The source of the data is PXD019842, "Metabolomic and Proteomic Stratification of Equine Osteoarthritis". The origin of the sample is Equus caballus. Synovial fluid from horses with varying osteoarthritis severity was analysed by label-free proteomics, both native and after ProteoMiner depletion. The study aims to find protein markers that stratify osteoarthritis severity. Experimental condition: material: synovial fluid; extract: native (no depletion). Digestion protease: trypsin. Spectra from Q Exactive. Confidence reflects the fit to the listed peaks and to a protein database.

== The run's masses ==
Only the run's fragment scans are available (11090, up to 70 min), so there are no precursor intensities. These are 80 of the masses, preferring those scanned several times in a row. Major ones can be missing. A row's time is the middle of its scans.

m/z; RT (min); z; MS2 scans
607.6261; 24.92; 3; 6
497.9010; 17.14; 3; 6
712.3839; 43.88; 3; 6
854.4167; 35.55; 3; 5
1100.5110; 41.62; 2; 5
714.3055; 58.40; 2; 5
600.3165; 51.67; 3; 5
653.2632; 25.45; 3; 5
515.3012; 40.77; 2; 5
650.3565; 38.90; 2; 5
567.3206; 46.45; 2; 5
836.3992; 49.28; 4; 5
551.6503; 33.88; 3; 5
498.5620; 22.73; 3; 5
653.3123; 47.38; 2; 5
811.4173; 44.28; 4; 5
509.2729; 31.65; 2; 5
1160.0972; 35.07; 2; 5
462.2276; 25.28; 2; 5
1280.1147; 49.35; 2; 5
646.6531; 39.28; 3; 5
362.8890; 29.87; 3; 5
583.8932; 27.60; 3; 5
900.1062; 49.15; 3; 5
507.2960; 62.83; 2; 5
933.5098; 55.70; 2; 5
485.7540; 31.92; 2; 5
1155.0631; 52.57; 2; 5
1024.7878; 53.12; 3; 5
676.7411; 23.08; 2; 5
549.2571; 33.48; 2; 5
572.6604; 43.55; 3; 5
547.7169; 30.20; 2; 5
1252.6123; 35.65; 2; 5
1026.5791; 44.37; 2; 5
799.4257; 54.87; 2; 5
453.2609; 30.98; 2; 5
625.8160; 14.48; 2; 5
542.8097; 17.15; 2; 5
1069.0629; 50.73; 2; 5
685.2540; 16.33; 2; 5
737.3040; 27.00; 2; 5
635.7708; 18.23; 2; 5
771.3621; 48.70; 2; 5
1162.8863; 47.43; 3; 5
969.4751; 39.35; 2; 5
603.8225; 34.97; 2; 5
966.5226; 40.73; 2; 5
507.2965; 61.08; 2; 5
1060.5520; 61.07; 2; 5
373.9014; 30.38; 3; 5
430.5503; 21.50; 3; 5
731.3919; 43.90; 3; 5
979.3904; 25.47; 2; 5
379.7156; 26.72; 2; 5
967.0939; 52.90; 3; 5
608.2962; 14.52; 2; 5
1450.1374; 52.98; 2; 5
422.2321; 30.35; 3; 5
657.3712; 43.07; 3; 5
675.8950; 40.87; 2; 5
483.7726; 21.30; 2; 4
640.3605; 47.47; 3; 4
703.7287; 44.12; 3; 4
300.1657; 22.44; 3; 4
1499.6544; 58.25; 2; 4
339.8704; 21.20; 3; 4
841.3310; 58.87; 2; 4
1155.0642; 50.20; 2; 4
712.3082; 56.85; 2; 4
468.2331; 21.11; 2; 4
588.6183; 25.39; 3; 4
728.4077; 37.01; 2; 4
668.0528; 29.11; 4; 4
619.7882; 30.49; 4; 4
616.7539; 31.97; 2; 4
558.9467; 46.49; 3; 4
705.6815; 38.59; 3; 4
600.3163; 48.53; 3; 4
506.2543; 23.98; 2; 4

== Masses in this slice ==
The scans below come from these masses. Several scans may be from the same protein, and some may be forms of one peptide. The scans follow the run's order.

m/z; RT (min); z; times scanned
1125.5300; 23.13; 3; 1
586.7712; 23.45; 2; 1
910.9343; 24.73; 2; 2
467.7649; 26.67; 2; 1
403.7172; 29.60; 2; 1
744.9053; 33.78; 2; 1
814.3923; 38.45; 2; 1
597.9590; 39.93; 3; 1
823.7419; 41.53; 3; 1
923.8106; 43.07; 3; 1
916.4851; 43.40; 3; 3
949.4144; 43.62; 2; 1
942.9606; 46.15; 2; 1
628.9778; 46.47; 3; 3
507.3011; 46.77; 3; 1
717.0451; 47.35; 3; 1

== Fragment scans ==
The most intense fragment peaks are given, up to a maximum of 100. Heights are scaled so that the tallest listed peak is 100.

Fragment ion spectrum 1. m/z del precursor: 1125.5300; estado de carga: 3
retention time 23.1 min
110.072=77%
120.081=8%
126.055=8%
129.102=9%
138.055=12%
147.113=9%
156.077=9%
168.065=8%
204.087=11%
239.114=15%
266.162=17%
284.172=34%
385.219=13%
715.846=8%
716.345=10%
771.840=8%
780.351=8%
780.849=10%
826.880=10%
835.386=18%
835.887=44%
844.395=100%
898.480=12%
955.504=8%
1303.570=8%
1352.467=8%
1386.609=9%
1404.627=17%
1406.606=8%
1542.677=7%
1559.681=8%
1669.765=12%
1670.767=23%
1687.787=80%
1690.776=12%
Rank 1: KHTGEKPYLC[Carbamidomethyl]QQC[Carbamidomethyl]GAAFAHNYDLKNHMR
P(correct): 60%
Source protein: Zinc finger and BTB domain-containing protein 7A (ZBTB7A, A0A3Q2KW10), if the peptide is right
Peak assignments: imm(H) (110.072), imm(F) (120.081), int(HT) (239.114), b(2)+ (266.162), b(14)-H2O++ (835.386), b(14)-NH3++ (835.887), b(14)++ (844.395), b(14)-H2O+ (1669.765), b(14)-NH3+ (1670.767), b(14)+ (1687.787)

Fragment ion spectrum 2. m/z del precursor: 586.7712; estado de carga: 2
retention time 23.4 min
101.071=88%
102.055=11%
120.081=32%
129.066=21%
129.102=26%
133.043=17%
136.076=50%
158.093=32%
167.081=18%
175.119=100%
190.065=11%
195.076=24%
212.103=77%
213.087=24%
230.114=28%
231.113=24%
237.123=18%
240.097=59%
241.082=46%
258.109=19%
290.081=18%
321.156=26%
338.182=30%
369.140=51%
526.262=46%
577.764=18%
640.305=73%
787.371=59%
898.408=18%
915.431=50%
Rank 1: QEQFNSTYR
P(correct): 99%
Source protein: Immunoglobulin heavy constant mu (IGHM, A0A5F5PLA4)
Peak assignments: a(1)+ (101.071), imm(E) (102.055), imm(F) (120.081), imm(Y) (136.076), y(1)-NH3+ (158.093), y(1)+ (175.119), a(2)+ (230.114), b(2)-H2O+ (240.097), b(2)-NH3+ (241.082), b(2)+ (258.109), y(2)-NH3+ (321.156), y(2)+ (338.182), b(3)-NH3+ (369.140), y(4)+ (526.262), prec-H2O++ (577.764), y(5)+ (640.305), y(6)+ (787.371), y(7)-NH3+ (898.408), y(7)+ (915.431)

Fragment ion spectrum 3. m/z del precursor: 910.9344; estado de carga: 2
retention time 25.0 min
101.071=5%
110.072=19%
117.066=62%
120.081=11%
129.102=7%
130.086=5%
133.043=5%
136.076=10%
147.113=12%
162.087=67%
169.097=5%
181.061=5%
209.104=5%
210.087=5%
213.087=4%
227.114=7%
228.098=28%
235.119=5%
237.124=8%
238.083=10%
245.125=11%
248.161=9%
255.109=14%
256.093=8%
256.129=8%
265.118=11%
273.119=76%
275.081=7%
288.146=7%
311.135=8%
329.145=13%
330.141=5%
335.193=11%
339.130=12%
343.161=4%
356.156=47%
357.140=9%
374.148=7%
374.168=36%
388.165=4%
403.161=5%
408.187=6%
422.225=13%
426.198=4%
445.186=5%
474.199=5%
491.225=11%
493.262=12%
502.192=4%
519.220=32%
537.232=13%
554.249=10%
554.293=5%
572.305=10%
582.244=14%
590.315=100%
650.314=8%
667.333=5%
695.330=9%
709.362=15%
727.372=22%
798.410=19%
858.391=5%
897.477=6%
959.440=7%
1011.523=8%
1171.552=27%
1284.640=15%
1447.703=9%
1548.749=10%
Rank 1: [Carbamidomethyl]-SQTYIC[Carbamidomethyl]NVAHPASSTK
P(correct): 75%
Source protein: Immunoglobulin heavy constant mu (IGHM, A0A5F5PLA4), if the peptide is right
Peak assignments: imm(Q) (101.071), imm(H) (110.072), a(1)+ (117.066), y(1)-H2O+ (129.102), y(1)-NH3+ (130.086), imm(C(cam)) (133.043), imm(Y) (136.076), y(1)+ (147.113), int(PA) (169.097), int(AH) (209.104), int(HP) (235.119), int(TY-CO) (237.124), a(2)+ (245.125), y(2)+ (248.161), b(2)-H2O+ (255.109), b(2)-NH3+ (256.093), int(PAS) (256.129), int(TY) (265.118), b(2)+ (273.119), int(C[Carbamidomethyl]N) (275.081), y(3)+ (335.193), int(PASS) (343.161), b(3)-H2O+ (356.156), b(3)-NH3+ (357.140), int(C[Carbamidomethyl]NV) (374.148), b(3)+ (374.168), int(IC[Carbamidomethyl]N) (388.165), y(4)+ (422.225), int(C[Carbamidomethyl]NVA) (445.186), y(5)+ (493.262), b(4)-H2O+ (519.220), b(4)+ (537.232), y(6)-H2O+ (572.305), y(6)+ (590.315), b(5)+ (650.314), y(7)-H2O+ (709.362), y(7)+ (727.372), y(8)+ (798.410), y(9)+ (897.477), y(10)+ (1011.523), y(11)+ (1171.552), y(12)+ (1284.640), y(13)+ (1447.703), y(14)+ (1548.749)

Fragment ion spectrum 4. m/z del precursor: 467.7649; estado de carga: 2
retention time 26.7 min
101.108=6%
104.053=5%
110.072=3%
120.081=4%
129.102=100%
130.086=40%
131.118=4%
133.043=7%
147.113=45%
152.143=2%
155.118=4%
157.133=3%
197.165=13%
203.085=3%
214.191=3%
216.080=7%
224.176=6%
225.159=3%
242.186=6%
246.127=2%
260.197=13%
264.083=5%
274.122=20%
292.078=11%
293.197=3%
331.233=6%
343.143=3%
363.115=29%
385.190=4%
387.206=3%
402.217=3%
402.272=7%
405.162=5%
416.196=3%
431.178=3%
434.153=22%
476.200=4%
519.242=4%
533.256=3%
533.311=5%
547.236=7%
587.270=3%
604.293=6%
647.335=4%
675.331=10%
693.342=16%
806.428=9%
Rank 1: KLC[Carbamidomethyl]MAALK
P(correct): 99%
Source protein: Vitamin D-binding protein (GC, F6T0P6)
Peak assignments: a(1)+ (101.108), imm(M) (104.053), y(1)-H2O+ (129.102), y(1)-NH3+ (130.086), imm(C(cam)) (133.043), y(1)+ (147.113), int(MA) (203.085), a(2)+ (214.191), b(2)-H2O+ (224.176), b(2)-NH3+ (225.159), b(2)+ (242.186), int(LC[Carbamidomethyl]-CO) (246.127), y(2)+ (260.197), int(C[Carbamidomethyl]M-CO) (264.083), int(LC[Carbamidomethyl]) (274.122), int(C[Carbamidomethyl]M) (292.078), y(3)+ (331.233), int(C[Carbamidomethyl]MA) (363.115), b(3)-NH3+ (385.190), int(MAAL) (387.206), b(3)+ (402.217), y(4)+ (402.272), int(LC[Carbamidomethyl]M) (405.162), int(C[Carbamidomethyl]MAA) (434.153), int(LC[Carbamidomethyl]MA) (476.200), b(4)+ (533.256), y(5)+ (533.311), b(5)-NH3+ (587.270), b(5)+ (604.293), a(6)+ (647.335), b(6)+ (675.331), y(6)+ (693.342), y(7)+ (806.428)

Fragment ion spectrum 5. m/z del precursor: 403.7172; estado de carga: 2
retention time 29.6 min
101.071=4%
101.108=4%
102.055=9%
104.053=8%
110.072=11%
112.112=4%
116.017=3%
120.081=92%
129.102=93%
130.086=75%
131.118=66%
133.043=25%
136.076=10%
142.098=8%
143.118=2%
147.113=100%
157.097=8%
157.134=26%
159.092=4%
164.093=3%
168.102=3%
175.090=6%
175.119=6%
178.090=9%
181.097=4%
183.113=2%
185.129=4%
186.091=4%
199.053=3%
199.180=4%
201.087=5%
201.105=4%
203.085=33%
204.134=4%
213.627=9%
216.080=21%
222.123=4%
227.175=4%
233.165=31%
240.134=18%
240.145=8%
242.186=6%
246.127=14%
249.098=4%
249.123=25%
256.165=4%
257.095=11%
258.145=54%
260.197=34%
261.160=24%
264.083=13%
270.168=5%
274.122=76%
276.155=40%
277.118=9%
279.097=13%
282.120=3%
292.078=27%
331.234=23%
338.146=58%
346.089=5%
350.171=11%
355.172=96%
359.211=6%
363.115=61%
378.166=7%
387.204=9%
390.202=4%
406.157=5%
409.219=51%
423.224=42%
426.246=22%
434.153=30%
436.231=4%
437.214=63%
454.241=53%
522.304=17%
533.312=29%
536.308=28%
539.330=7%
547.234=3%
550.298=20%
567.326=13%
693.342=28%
Against scan 4, this peptide measures about 128.10 Da lighter. Recurring here: that scan's y(1)+, y(2)+, y(3)+, y(5)+ and y(6)+. Moved by the same mass: that scan's b(3)+ to 274.122 (b(2)+ here), b(6)+ to 547.234 (b(5)+ here).
Rank 1: LC[Carbamidomethyl]MAALK
P(correct): 90%
Source protein: Vitamin D-binding protein (GC, F6T0P6)
Peak assignments: imm(K) (101.108), imm(M) (104.053), y(1)-H2O+ (129.102), y(1)-NH3+ (130.086), imm(C(cam)) (133.043), y(1)+ (147.113), y(2)-H2O+ (242.186), a(2)+ (246.127), int(AAL) (256.165), y(2)+ (260.197), b(2)+ (274.122), y(3)+ (331.234), int(C[Carbamidomethyl]MA) (363.115), int(MAAL) (387.204), int(C[Carbamidomethyl]MAA) (434.153), y(5)+ (533.312), b(5)+ (547.234), y(6)+ (693.342)

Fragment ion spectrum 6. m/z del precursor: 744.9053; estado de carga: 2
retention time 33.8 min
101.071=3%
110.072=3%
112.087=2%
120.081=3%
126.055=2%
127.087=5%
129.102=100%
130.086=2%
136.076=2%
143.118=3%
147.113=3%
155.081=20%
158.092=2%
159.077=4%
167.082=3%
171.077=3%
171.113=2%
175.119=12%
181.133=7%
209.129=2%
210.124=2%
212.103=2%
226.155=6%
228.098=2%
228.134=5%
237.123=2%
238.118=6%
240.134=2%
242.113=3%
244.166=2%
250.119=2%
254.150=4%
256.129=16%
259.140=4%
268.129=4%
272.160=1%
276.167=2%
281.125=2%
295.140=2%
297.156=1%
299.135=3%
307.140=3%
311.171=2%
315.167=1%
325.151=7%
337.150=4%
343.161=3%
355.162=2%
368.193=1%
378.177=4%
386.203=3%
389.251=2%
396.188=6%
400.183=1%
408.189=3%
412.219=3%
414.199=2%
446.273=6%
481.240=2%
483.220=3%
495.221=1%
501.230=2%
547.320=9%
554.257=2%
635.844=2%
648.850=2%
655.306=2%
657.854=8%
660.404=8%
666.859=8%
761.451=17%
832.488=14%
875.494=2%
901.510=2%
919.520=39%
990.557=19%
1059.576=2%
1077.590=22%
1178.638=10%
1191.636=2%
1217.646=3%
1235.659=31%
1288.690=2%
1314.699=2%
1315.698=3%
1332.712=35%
Rank 1: [Carbamidomethyl]-VPGTSASATLTGLTR
P(correct): 80%
Source protein: Fibronectin (FN1, Q28377), if the peptide is right
Peak assignments: imm(R-NH3) (112.087), int(PG-CO) (127.087), a(1)+ (129.102), int(GL-CO) (143.118), int(PG) (155.081), y(1)-NH3+ (158.092), int(GT) (159.077), int(GL) (171.113), y(1)+ (175.119), a(2)+ (226.155), int(PGT-H2O) (238.118), b(2)+ (254.150), int(PGT) (256.129), y(2)-NH3+ (259.140), int(LTG) (272.160), y(2)+ (276.167), b(3)+ (311.171), int(PGTS) (343.161), y(3)+ (389.251), b(4)+ (412.219), int(PGTSA) (414.199), y(4)+ (446.273), b(5)-H2O+ (481.240), int(PGTSAS) (501.230), y(5)+ (547.320), y(14)-H2O++ (657.854), y(6)+ (660.404), y(14)++ (666.859), y(7)+ (761.451), y(8)+ (832.488), y(9)-H2O+ (901.510), y(9)+ (919.520), y(10)+ (990.557), y(11)-H2O+ (1059.576), y(11)+ (1077.590), y(12)+ (1178.638), y(13)-H2O+ (1217.646), y(13)+ (1235.659), b(14)+ (1314.699), b(14)+ iso1 (1315.698), y(14)+ (1332.712)

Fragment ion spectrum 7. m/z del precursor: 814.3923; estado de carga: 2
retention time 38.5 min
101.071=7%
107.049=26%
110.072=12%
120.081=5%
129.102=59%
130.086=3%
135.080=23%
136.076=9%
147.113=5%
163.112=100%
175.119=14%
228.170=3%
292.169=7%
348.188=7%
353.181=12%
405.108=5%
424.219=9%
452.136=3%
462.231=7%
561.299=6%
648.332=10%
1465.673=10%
Rank 1: no peptide assigned

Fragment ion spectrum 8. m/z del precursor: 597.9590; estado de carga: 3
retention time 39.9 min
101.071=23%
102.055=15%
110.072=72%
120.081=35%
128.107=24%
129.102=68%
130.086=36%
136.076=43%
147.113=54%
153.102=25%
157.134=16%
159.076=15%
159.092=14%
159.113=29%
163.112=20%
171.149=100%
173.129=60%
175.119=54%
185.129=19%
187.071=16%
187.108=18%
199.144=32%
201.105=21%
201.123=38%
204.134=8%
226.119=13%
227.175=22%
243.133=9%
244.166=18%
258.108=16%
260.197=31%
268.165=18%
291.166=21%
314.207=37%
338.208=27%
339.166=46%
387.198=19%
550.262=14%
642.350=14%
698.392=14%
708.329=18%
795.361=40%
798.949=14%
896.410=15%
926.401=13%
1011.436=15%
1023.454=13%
Rank 1: GEQELLVPMSSAYPDR
P(correct): 99%
Source protein: Alpha-1-B glycoprotein (A1BG, F6VJR6)
Peak assignments: imm(Q) (101.071), imm(E) (102.055), imm(Y) (136.076), a(2)+ (159.076), y(1)+ (175.119), b(2)+ (187.071), y(3)+ (387.198), y(4)+ (550.262), y(6)+ (708.329), y(7)+ (795.361), y(8)+ (926.401), y(9)+ (1023.454)

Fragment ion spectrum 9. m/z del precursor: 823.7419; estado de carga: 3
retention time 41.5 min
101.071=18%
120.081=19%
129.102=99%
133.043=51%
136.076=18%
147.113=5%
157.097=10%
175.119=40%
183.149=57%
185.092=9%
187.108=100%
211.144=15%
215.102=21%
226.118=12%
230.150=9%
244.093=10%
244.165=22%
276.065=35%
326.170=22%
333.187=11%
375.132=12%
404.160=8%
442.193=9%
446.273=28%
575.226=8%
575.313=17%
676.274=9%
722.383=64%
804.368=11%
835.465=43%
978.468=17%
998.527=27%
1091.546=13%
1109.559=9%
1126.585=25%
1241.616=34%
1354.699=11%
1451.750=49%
Rank 1: DVC[Carbamidomethyl]DKGNTKPIDQYIFELSAR
P(correct): 99%
Source protein: Vitamin D-binding protein (GC, F6T0P6)
Peak assignments: imm(Q) (101.071), imm(F) (120.081), imm(C(cam)) (133.043), imm(Y) (136.076), y(1)+ (175.119), int(PI-CO) (183.149), a(2)+ (187.108), int(PI) (211.144), b(2)+ (215.102), int(TK) (230.150), int(DQ) (244.093), int(C[Carbamidomethyl]D) (276.065), int(PID) (326.170), y(3)+ (333.187), b(3)+ (375.132), int(C[Carbamidomethyl]DK) (404.160), y(4)+ (446.273), y(5)+ (575.313), y(6)+ (722.383), y(7)+ (835.465), y(8)+ (998.527), y(9)-NH3+ (1109.559), y(9)+ (1126.585), y(10)+ (1241.616), y(11)+ (1354.699), y(12)+ (1451.750)

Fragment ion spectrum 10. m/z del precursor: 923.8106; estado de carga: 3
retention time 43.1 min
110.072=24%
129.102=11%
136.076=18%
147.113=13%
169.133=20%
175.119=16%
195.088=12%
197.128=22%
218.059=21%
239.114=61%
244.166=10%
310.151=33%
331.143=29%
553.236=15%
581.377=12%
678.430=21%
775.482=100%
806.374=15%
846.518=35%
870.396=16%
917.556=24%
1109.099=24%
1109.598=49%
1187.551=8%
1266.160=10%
Rank 1: THAAGDPSGPSAPVTIEELAAPPPPVLR plus a sodium ion in place of a proton (+21.982 Da), site not determined
P(correct): 40%
Source protein: Alpha-1-B glycoprotein (A1BG, F6VJR6), if the peptide is right
Peak assignments: imm(H) (110.072), int(PV-CO) (169.133), y(1)+ (175.119), int(PV) (197.128), b(2)+ (239.114), b(3)+ (310.151), b(6)+ (553.236), y(5)+ (581.377), y(6)+ (678.430), y(7)+ (775.482), y(8)+ (846.518), b(18)++ (870.396), y(9)+ (917.556), y(22)++ (1109.099), y(22)++ iso1 (1109.598), y(26)++ (1266.160)

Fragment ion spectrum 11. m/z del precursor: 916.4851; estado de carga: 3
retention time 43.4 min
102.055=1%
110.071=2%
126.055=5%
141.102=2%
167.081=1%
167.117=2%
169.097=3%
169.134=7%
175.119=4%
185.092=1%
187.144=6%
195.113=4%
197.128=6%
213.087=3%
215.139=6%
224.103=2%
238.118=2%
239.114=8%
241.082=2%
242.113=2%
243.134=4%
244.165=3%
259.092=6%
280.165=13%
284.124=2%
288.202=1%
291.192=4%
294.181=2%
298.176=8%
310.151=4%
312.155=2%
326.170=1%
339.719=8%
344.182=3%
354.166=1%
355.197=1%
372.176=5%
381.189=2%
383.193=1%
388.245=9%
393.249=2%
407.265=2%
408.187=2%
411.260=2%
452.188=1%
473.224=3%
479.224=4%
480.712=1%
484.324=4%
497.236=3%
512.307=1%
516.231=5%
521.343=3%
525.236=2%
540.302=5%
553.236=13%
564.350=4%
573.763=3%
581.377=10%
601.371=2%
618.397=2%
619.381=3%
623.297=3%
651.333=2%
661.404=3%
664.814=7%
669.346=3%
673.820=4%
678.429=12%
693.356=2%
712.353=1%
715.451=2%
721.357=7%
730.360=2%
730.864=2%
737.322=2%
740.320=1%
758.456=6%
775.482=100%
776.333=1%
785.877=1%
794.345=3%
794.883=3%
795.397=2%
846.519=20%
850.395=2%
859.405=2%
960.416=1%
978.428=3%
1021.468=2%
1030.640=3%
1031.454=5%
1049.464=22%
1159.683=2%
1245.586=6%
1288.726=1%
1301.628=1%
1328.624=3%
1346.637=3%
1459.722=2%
Rank 1: THAAGDPSGPSAPVTIEELAAPPPPVLR
P(correct): 99%
Source protein: Alpha-1-B glycoprotein (A1BG, F6VJR6)
Peak assignments: imm(E) (102.055), imm(H) (110.071), int(AP-CO) (141.102), int(PS-H2O) (167.081), int(PP-CO) (167.117), int(AP) (169.097), int(PV-CO) (169.134), y(1)+ (175.119), int(PS) (185.092), int(TI-CO) (187.144), int(PP) (195.113), int(PV) (197.128), int(DP) (213.087), int(TI) (215.139), int(PSG-H2O) (224.103), b(2)+ (239.114), int(EE-H2O) (241.082), int(PSG) (242.113), int(IE) (243.134), int(EE) (259.092), int(PVT-H2O) (280.165), y(2)+ (288.202), y(5)++ (291.192), int(PPV) (294.181), int(PVT) (298.176), b(3)+ (310.151), int(TIE-H2O) (326.170), y(6)++ (339.719), int(TIE) (344.182), int(IEE-H2O) (354.166), int(SAPV) (355.197), int(IEE) (372.176), b(4)+ (381.189), y(7)++ (388.245), int(PPVL) (407.265), int(PVTI) (411.260), int(TIEE) (473.224), b(11)-H2O++ (480.712), y(4)+ (484.324), int(PSGPSA) (497.236), b(12)-H2O++ (516.231), b(12)++ (525.236), int(PVTIE) (540.302), b(6)+ (553.236), y(5)-NH3+ (564.350), b(13)++ (573.763), y(5)+ (581.377), int(PPPPVL) (601.371), b(14)++ (623.297), y(6)-NH3+ (661.404), b(15)-H2O++ (664.814), int(PVTIEE) (669.346), b(15)++ (673.820), y(6)+ (678.429), b(16)-H2O++ (721.357), b(16)++ (730.360), b(16)++ iso1 (730.864), b(8)+ (737.322), y(7)-NH3+ (758.456), y(7)+ (775.482), b(9)-H2O+ (776.333), b(17)-H2O++ (785.877), b(9)+ (794.345), b(17)++ (794.883), y(8)+ (846.519), b(18)-H2O++ (850.395), b(18)++ (859.405), b(11)-H2O+ (960.416), b(11)+ (978.428), a(12)+ (1021.468), y(10)+ (1030.640), b(12)-H2O+ (1031.454), b(12)+ (1049.464), y(11)+ (1159.683), b(14)+ (1245.586), y(12)+ (1288.726), b(15)-H2O+ (1328.624), b(15)+ (1346.637), b(16)+ (1459.722)

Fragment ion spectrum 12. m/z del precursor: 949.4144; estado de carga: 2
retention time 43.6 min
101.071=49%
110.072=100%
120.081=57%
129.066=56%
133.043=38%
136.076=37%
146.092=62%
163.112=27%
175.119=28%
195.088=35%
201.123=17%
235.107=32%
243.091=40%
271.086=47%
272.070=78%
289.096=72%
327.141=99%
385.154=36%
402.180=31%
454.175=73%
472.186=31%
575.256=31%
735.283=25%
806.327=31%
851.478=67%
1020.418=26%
Rank 1: QC[Carbamidomethyl]LSFELVDAC[Carbamidomethyl]TFHGN
P(correct): 90%
Source protein: Transferrin (TF, F6PKE1)
Peak assignments: a(1)+ (101.071), imm(H) (110.072), imm(F) (120.081), imm(C(cam)) (133.043), int(HG) (195.088), int(LS) (201.123), int(SF) (235.107), b(2)-H2O+ (271.086), b(2)-NH3+ (272.070), b(2)+ (289.096), y(3)+ (327.141), b(3)-NH3+ (385.154), b(3)+ (402.180), b(4)-NH3+ (472.186), y(5)+ (575.256), y(6)+ (735.283), y(7)+ (806.327), y(9)+ (1020.418)

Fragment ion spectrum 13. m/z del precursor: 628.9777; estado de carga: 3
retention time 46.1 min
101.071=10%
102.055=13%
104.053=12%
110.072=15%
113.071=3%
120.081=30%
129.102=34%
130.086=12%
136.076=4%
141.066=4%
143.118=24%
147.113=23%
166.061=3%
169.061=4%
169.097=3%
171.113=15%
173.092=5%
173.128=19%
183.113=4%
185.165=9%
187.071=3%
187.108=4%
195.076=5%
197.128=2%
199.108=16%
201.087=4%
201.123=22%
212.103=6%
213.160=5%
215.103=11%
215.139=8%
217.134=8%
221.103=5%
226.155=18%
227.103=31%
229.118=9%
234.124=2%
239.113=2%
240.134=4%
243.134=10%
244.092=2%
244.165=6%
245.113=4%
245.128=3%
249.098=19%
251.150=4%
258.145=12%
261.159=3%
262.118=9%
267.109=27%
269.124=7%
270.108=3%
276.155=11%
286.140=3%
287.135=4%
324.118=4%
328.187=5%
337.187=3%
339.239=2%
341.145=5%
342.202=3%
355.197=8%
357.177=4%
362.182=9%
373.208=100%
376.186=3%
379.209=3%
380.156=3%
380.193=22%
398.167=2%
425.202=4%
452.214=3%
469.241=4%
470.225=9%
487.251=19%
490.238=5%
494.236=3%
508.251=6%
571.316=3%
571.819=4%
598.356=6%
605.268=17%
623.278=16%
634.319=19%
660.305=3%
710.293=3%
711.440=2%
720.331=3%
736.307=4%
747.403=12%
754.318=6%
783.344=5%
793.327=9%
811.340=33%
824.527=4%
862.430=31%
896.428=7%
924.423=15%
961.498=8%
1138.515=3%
Rank 1: EHLQDMGLVDLFNPEK
P(correct): 99%
Source protein: Antithrombin-III (SERPINC1, A0A9L0S3J2)
Peak assignments: imm(Q) (101.071), a(1)+ (102.055), imm(M) (104.053), imm(H) (110.072), imm(F) (120.081), y(1)-H2O+ (129.102), y(1)-NH3+ (130.086), int(GL-CO) (143.118), y(1)+ (147.113), int(GL) (171.113), int(LV-CO) (185.165), y(3)++ (187.108), int(PE-CO) (199.108), int(DL-CO) (201.123), int(NP) (212.103), int(LV) (213.160), int(VD) (215.103), int(PE) (227.103), int(DL) (229.118), int(FN-CO) (234.124), a(2)+ (239.113), int(QD) (244.092), b(2)-H2O+ (249.098), int(HL) (251.150), y(2)-H2O+ (258.145), int(LF) (261.159), int(FN) (262.118), b(2)+ (267.109), y(2)+ (276.155), int(LVD) (328.187), int(NPE) (341.145), y(3)-H2O+ (355.197), int(LQD) (357.177), b(3)-H2O+ (362.182), y(3)+ (373.208), int(DLF) (376.186), int(HLQ) (379.209), b(3)+ (380.193), y(4)-H2O+ (469.241), y(4)-NH3+ (470.225), y(4)+ (487.251), b(4)-H2O+ (490.238), int(HLQD) (494.236), b(4)+ (508.251), b(5)-H2O+ (605.268), b(5)+ (623.278), y(5)+ (634.319), b(6)-H2O+ (736.307), y(6)+ (747.403), b(6)+ (754.318), a(7)+ (783.344), b(7)-H2O+ (793.327), b(7)+ (811.340), y(7)+ (862.430), a(8)+ (896.428), b(8)+ (924.423), y(8)+ (961.498), b(10)+ (1138.515)

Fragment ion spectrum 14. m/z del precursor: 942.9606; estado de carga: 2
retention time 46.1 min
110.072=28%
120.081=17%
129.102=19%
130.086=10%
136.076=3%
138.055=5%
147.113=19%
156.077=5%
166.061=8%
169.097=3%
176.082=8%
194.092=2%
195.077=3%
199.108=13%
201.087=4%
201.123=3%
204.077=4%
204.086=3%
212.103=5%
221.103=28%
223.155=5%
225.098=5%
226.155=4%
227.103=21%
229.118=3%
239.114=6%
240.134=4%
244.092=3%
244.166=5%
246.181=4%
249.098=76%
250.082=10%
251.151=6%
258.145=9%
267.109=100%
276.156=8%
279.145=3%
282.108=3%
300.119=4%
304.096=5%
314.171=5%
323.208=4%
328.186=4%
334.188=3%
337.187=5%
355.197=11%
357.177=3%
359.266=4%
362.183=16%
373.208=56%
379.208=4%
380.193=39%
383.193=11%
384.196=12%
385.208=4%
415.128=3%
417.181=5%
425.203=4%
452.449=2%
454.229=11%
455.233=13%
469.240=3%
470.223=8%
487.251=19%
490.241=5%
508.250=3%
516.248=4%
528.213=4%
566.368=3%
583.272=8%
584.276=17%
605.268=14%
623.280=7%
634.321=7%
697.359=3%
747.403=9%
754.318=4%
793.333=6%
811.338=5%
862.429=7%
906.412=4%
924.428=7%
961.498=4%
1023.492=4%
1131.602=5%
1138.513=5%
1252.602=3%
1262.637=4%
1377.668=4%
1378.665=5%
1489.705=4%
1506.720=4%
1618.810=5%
Same neutral mass as scan 13, at another charge and at about the same time. Recurring here: that scan's y(1)+, y(2)+, y(3)+, y(4)+, y(5)+, y(6)+, y(7)+ and y(8)+.
Rank 1: EHLQDMGLVDLFNPEK
P(correct): 99%
Source protein: Antithrombin-III (SERPINC1, A0A9L0S3J2)
Peak assignments: imm(H) (110.072), imm(F) (120.081), y(1)-H2O+ (129.102), y(1)-NH3+ (130.086), y(1)+ (147.113), int(PE-CO) (199.108), int(DL-CO) (201.123), int(NP) (212.103), int(HL-CO) (223.155), int(PE) (227.103), int(DL) (229.118), a(2)+ (239.114), int(QD) (244.092), b(2)-H2O+ (249.098), int(HL) (251.151), y(2)-H2O+ (258.145), b(2)+ (267.109), y(2)+ (276.156), int(DMG) (304.096), int(LVD) (328.186), y(3)-H2O+ (355.197), int(LQD) (357.177), b(3)-H2O+ (362.183), y(3)+ (373.208), int(HLQ) (379.208), b(3)+ (380.193), int(GLVD) (385.208), int(DMGL) (417.181), y(4)-H2O+ (469.240), y(4)-NH3+ (470.223), y(4)+ (487.251), b(4)-H2O+ (490.241), b(4)+ (508.250), b(5)-H2O+ (605.268), b(5)+ (623.280), y(5)+ (634.321), y(6)+ (747.403), b(6)+ (754.318), b(7)-H2O+ (793.333), b(7)+ (811.338), y(7)+ (862.429), b(8)-H2O+ (906.412), b(8)+ (924.428), y(8)+ (961.498), b(9)+ (1023.492), y(10)+ (1131.602), b(10)+ (1138.513), y(11)+ (1262.637), y(12)+ (1377.668), y(12)+ iso1 (1378.665), y(14)+ (1618.810)

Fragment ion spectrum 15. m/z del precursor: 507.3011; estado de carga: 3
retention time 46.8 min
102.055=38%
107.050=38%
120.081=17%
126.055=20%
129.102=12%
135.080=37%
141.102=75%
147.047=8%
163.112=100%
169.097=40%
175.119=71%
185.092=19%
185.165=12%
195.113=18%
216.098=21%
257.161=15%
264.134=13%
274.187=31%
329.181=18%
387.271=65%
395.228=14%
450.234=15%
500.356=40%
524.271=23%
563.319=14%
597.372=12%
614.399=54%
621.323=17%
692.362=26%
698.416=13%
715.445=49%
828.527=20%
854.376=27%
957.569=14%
Rank 1: APPPSIELTNLLVR
P(correct): 99%
Source protein: Fibronectin (FN1, Q28377)
Peak assignments: imm(E) (102.055), a(2)+ (141.102), b(2)+ (169.097), y(1)+ (175.119), int(PS) (185.092), int(PP) (195.113), int(TN) (216.098), y(2)-NH3+ (257.161), y(2)+ (274.187), int(LTN) (329.181), y(3)+ (387.271), int(PPSI) (395.228), b(5)+ (450.234), y(4)+ (500.356), int(PPSIE) (524.271), b(6)+ (563.319), y(5)-NH3+ (597.372), y(5)+ (614.399), int(PPPSIE) (621.323), b(7)+ (692.362), y(6)-NH3+ (698.416), y(6)+ (715.445), y(7)+ (828.527), y(8)+ (957.569)

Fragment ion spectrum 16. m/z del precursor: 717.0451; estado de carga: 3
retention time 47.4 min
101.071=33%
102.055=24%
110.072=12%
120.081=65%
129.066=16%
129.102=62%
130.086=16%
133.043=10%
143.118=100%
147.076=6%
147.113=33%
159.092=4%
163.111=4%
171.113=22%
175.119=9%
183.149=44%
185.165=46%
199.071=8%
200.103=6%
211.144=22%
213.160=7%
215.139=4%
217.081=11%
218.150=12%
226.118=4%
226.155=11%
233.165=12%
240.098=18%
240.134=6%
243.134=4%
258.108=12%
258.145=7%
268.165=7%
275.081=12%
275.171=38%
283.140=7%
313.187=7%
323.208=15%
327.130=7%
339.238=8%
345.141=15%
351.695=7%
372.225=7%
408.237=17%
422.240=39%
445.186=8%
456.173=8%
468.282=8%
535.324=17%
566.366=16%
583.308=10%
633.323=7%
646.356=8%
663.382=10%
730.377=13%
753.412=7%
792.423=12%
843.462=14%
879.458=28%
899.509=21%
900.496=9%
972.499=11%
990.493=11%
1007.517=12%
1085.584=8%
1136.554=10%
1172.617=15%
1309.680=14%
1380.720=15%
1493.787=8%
Rank 1: GLPIKEDFLEQSEQLFGAK
P(correct): 99%
Source protein: Serpin family F member 2 (SERPINF2, A0A9L0TER8)
Peak assignments: imm(Q) (101.071), imm(E) (102.055), imm(F) (120.081), int(GA) (129.066), y(1)-H2O+ (129.102), y(1)-NH3+ (130.086), a(2)+ (143.118), y(1)+ (147.113), b(2)+ (171.113), int(LP-CO) (183.149), int(SE-H2O) (199.071), int(LP) (211.144), int(LE-CO) (215.139), int(SE) (217.081), y(2)+ (218.150), int(EQ-H2O) (240.098), int(LE) (243.134), int(EQ) (258.108), y(3)-NH3+ (258.145), b(3)+ (268.165), y(3)+ (275.171), int(EQS-H2O) (327.130), int(PIK) (339.238), int(EQS) (345.141), y(4)+ (422.240), int(PIKE) (468.282), y(5)+ (535.324), int(PIKED) (583.308), y(6)-NH3+ (646.356), y(6)+ (663.382), int(PIKEDF) (730.377), b(7)+ (753.412), y(7)+ (792.423), y(8)+ (879.458), y(9)-NH3+ (990.493), y(9)+ (1007.517), y(10)+ (1136.554)

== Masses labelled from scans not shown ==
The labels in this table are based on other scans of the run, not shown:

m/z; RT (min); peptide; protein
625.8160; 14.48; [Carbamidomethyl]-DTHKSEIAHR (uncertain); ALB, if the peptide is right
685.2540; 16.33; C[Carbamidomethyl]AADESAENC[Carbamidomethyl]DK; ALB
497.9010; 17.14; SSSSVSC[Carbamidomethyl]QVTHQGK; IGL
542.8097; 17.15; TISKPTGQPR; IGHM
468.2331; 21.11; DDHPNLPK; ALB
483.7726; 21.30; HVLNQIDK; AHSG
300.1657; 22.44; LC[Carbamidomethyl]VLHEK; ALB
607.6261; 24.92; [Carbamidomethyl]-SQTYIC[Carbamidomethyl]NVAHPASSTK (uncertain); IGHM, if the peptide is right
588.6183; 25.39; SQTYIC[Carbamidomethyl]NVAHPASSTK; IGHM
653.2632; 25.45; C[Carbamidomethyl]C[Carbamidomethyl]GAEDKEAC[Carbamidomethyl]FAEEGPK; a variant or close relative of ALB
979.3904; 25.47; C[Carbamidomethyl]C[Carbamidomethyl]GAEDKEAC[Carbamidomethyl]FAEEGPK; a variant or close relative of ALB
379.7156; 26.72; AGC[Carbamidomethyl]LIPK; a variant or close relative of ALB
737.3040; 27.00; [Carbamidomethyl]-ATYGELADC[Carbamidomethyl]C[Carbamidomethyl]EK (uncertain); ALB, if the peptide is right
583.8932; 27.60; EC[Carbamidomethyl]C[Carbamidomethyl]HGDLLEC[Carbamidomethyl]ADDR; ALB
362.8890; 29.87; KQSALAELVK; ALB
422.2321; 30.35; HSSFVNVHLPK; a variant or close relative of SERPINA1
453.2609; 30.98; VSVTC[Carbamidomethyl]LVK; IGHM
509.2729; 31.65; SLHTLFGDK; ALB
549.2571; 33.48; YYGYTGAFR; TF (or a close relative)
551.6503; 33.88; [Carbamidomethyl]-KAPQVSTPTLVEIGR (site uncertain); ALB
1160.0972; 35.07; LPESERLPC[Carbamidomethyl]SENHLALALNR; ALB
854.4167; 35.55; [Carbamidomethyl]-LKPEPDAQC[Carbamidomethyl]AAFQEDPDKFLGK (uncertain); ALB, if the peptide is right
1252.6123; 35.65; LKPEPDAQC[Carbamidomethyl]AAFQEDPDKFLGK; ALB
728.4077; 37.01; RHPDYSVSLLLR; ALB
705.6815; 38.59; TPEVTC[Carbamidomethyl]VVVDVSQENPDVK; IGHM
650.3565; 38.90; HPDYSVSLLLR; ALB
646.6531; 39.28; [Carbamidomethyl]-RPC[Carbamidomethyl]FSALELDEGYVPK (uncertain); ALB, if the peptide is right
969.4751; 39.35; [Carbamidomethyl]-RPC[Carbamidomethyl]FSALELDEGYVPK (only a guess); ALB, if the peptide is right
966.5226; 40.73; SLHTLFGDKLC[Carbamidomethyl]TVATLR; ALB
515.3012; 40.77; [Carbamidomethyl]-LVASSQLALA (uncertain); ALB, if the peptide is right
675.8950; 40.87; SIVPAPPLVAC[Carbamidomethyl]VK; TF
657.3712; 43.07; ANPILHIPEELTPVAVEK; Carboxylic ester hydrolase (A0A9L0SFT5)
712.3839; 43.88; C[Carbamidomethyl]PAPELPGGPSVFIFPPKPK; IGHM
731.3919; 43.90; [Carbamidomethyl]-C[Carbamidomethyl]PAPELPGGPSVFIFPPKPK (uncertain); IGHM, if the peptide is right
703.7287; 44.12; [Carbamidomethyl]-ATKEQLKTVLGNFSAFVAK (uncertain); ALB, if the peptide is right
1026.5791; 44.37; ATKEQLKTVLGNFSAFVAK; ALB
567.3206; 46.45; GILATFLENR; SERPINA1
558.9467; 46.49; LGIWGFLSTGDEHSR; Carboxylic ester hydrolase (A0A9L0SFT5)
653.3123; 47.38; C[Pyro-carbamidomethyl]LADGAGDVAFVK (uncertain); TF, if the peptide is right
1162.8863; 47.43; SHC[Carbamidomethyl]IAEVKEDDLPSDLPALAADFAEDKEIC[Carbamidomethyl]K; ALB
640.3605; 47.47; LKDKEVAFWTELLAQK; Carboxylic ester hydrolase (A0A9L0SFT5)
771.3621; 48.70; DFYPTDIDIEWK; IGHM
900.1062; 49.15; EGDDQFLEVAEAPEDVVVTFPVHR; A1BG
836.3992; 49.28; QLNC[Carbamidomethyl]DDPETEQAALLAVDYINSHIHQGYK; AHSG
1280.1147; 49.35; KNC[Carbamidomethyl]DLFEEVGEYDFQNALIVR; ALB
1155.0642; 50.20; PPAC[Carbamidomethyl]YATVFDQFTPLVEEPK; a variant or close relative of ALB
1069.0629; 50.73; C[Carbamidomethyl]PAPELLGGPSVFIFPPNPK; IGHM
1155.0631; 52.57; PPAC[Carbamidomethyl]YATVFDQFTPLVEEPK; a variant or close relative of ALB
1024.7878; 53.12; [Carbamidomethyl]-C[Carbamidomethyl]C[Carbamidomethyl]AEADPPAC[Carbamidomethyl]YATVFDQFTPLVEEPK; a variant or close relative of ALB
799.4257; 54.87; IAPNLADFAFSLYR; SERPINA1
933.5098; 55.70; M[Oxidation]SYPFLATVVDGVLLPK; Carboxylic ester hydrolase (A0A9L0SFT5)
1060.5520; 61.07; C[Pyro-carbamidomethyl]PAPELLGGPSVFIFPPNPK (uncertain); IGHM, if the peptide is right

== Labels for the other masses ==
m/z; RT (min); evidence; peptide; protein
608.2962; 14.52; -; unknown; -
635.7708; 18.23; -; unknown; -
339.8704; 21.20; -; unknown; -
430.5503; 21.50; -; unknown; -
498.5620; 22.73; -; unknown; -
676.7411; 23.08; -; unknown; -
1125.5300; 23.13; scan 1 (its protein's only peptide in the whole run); KHTGEKPYLC[Carbamidomethyl]QQC[Carbamidomethyl]GAAFAHNYDLKNHMR (uncertain); ZBTB7A, if the peptide is right (rests on one peptide)
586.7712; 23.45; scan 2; QEQFNSTYR; IGHM
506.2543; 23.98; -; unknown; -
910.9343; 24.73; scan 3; [Carbamidomethyl]-SQTYIC[Carbamidomethyl]NVAHPASSTK (uncertain); IGHM, if the peptide is right
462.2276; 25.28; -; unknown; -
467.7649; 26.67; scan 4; KLC[Carbamidomethyl]MAALK; Vitamin D-binding protein (F6T0P6)
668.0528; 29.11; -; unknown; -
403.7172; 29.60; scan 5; LC[Carbamidomethyl]MAALK; Vitamin D-binding protein (F6T0P6)
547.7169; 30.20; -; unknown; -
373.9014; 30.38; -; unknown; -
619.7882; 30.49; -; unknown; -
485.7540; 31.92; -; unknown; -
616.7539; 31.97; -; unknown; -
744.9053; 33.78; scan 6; [Carbamidomethyl]-VPGTSASATLTGLTR (uncertain); FN1, if the peptide is right
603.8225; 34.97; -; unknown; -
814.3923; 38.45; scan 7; unknown; -
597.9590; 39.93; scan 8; GEQELLVPMSSAYPDR; A1BG
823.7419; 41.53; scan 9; DVC[Carbamidomethyl]DKGNTKPIDQYIFELSAR; Vitamin D-binding protein (F6T0P6)
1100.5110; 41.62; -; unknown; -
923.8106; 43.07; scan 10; THAAGDPSGPSAPVTIEELAAPPPPVLR with a sodium ion in place of a proton (+21.982 Da); the site is not settled (only a guess); A1BG, if the peptide is right
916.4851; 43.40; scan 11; THAAGDPSGPSAPVTIEELAAPPPPVLR; A1BG
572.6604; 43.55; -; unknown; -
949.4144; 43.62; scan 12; QC[Carbamidomethyl]LSFELVDAC[Carbamidomethyl]TFHGN; Transferrin (F6PKE1)
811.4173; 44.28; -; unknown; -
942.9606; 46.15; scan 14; EHLQDMGLVDLFNPEK; SERPINC1
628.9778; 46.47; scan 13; EHLQDMGLVDLFNPEK; SERPINC1
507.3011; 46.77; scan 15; APPPSIELTNLLVR; FN1
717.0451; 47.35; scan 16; GLPIKEDFLEQSEQLFGAK; SERPINF2
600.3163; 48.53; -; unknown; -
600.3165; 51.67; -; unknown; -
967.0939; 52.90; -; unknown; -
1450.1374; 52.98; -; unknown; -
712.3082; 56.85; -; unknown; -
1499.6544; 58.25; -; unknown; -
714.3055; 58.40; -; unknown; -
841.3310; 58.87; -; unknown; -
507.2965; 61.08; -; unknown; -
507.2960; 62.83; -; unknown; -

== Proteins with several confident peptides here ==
- Scans 4, 5 and 9: 3 peptides of Vitamin D-binding protein (GC, F6T0P6). These scans cover residues 134-141 and 347-367 of its 488 residues.
- Scans 8 and 11: 2 peptides of Alpha-1-B glycoprotein (A1BG, F6VJR6). These scans cover residues 189-216 and 249-264 of its 506 residues. Scan 10 may belong here too.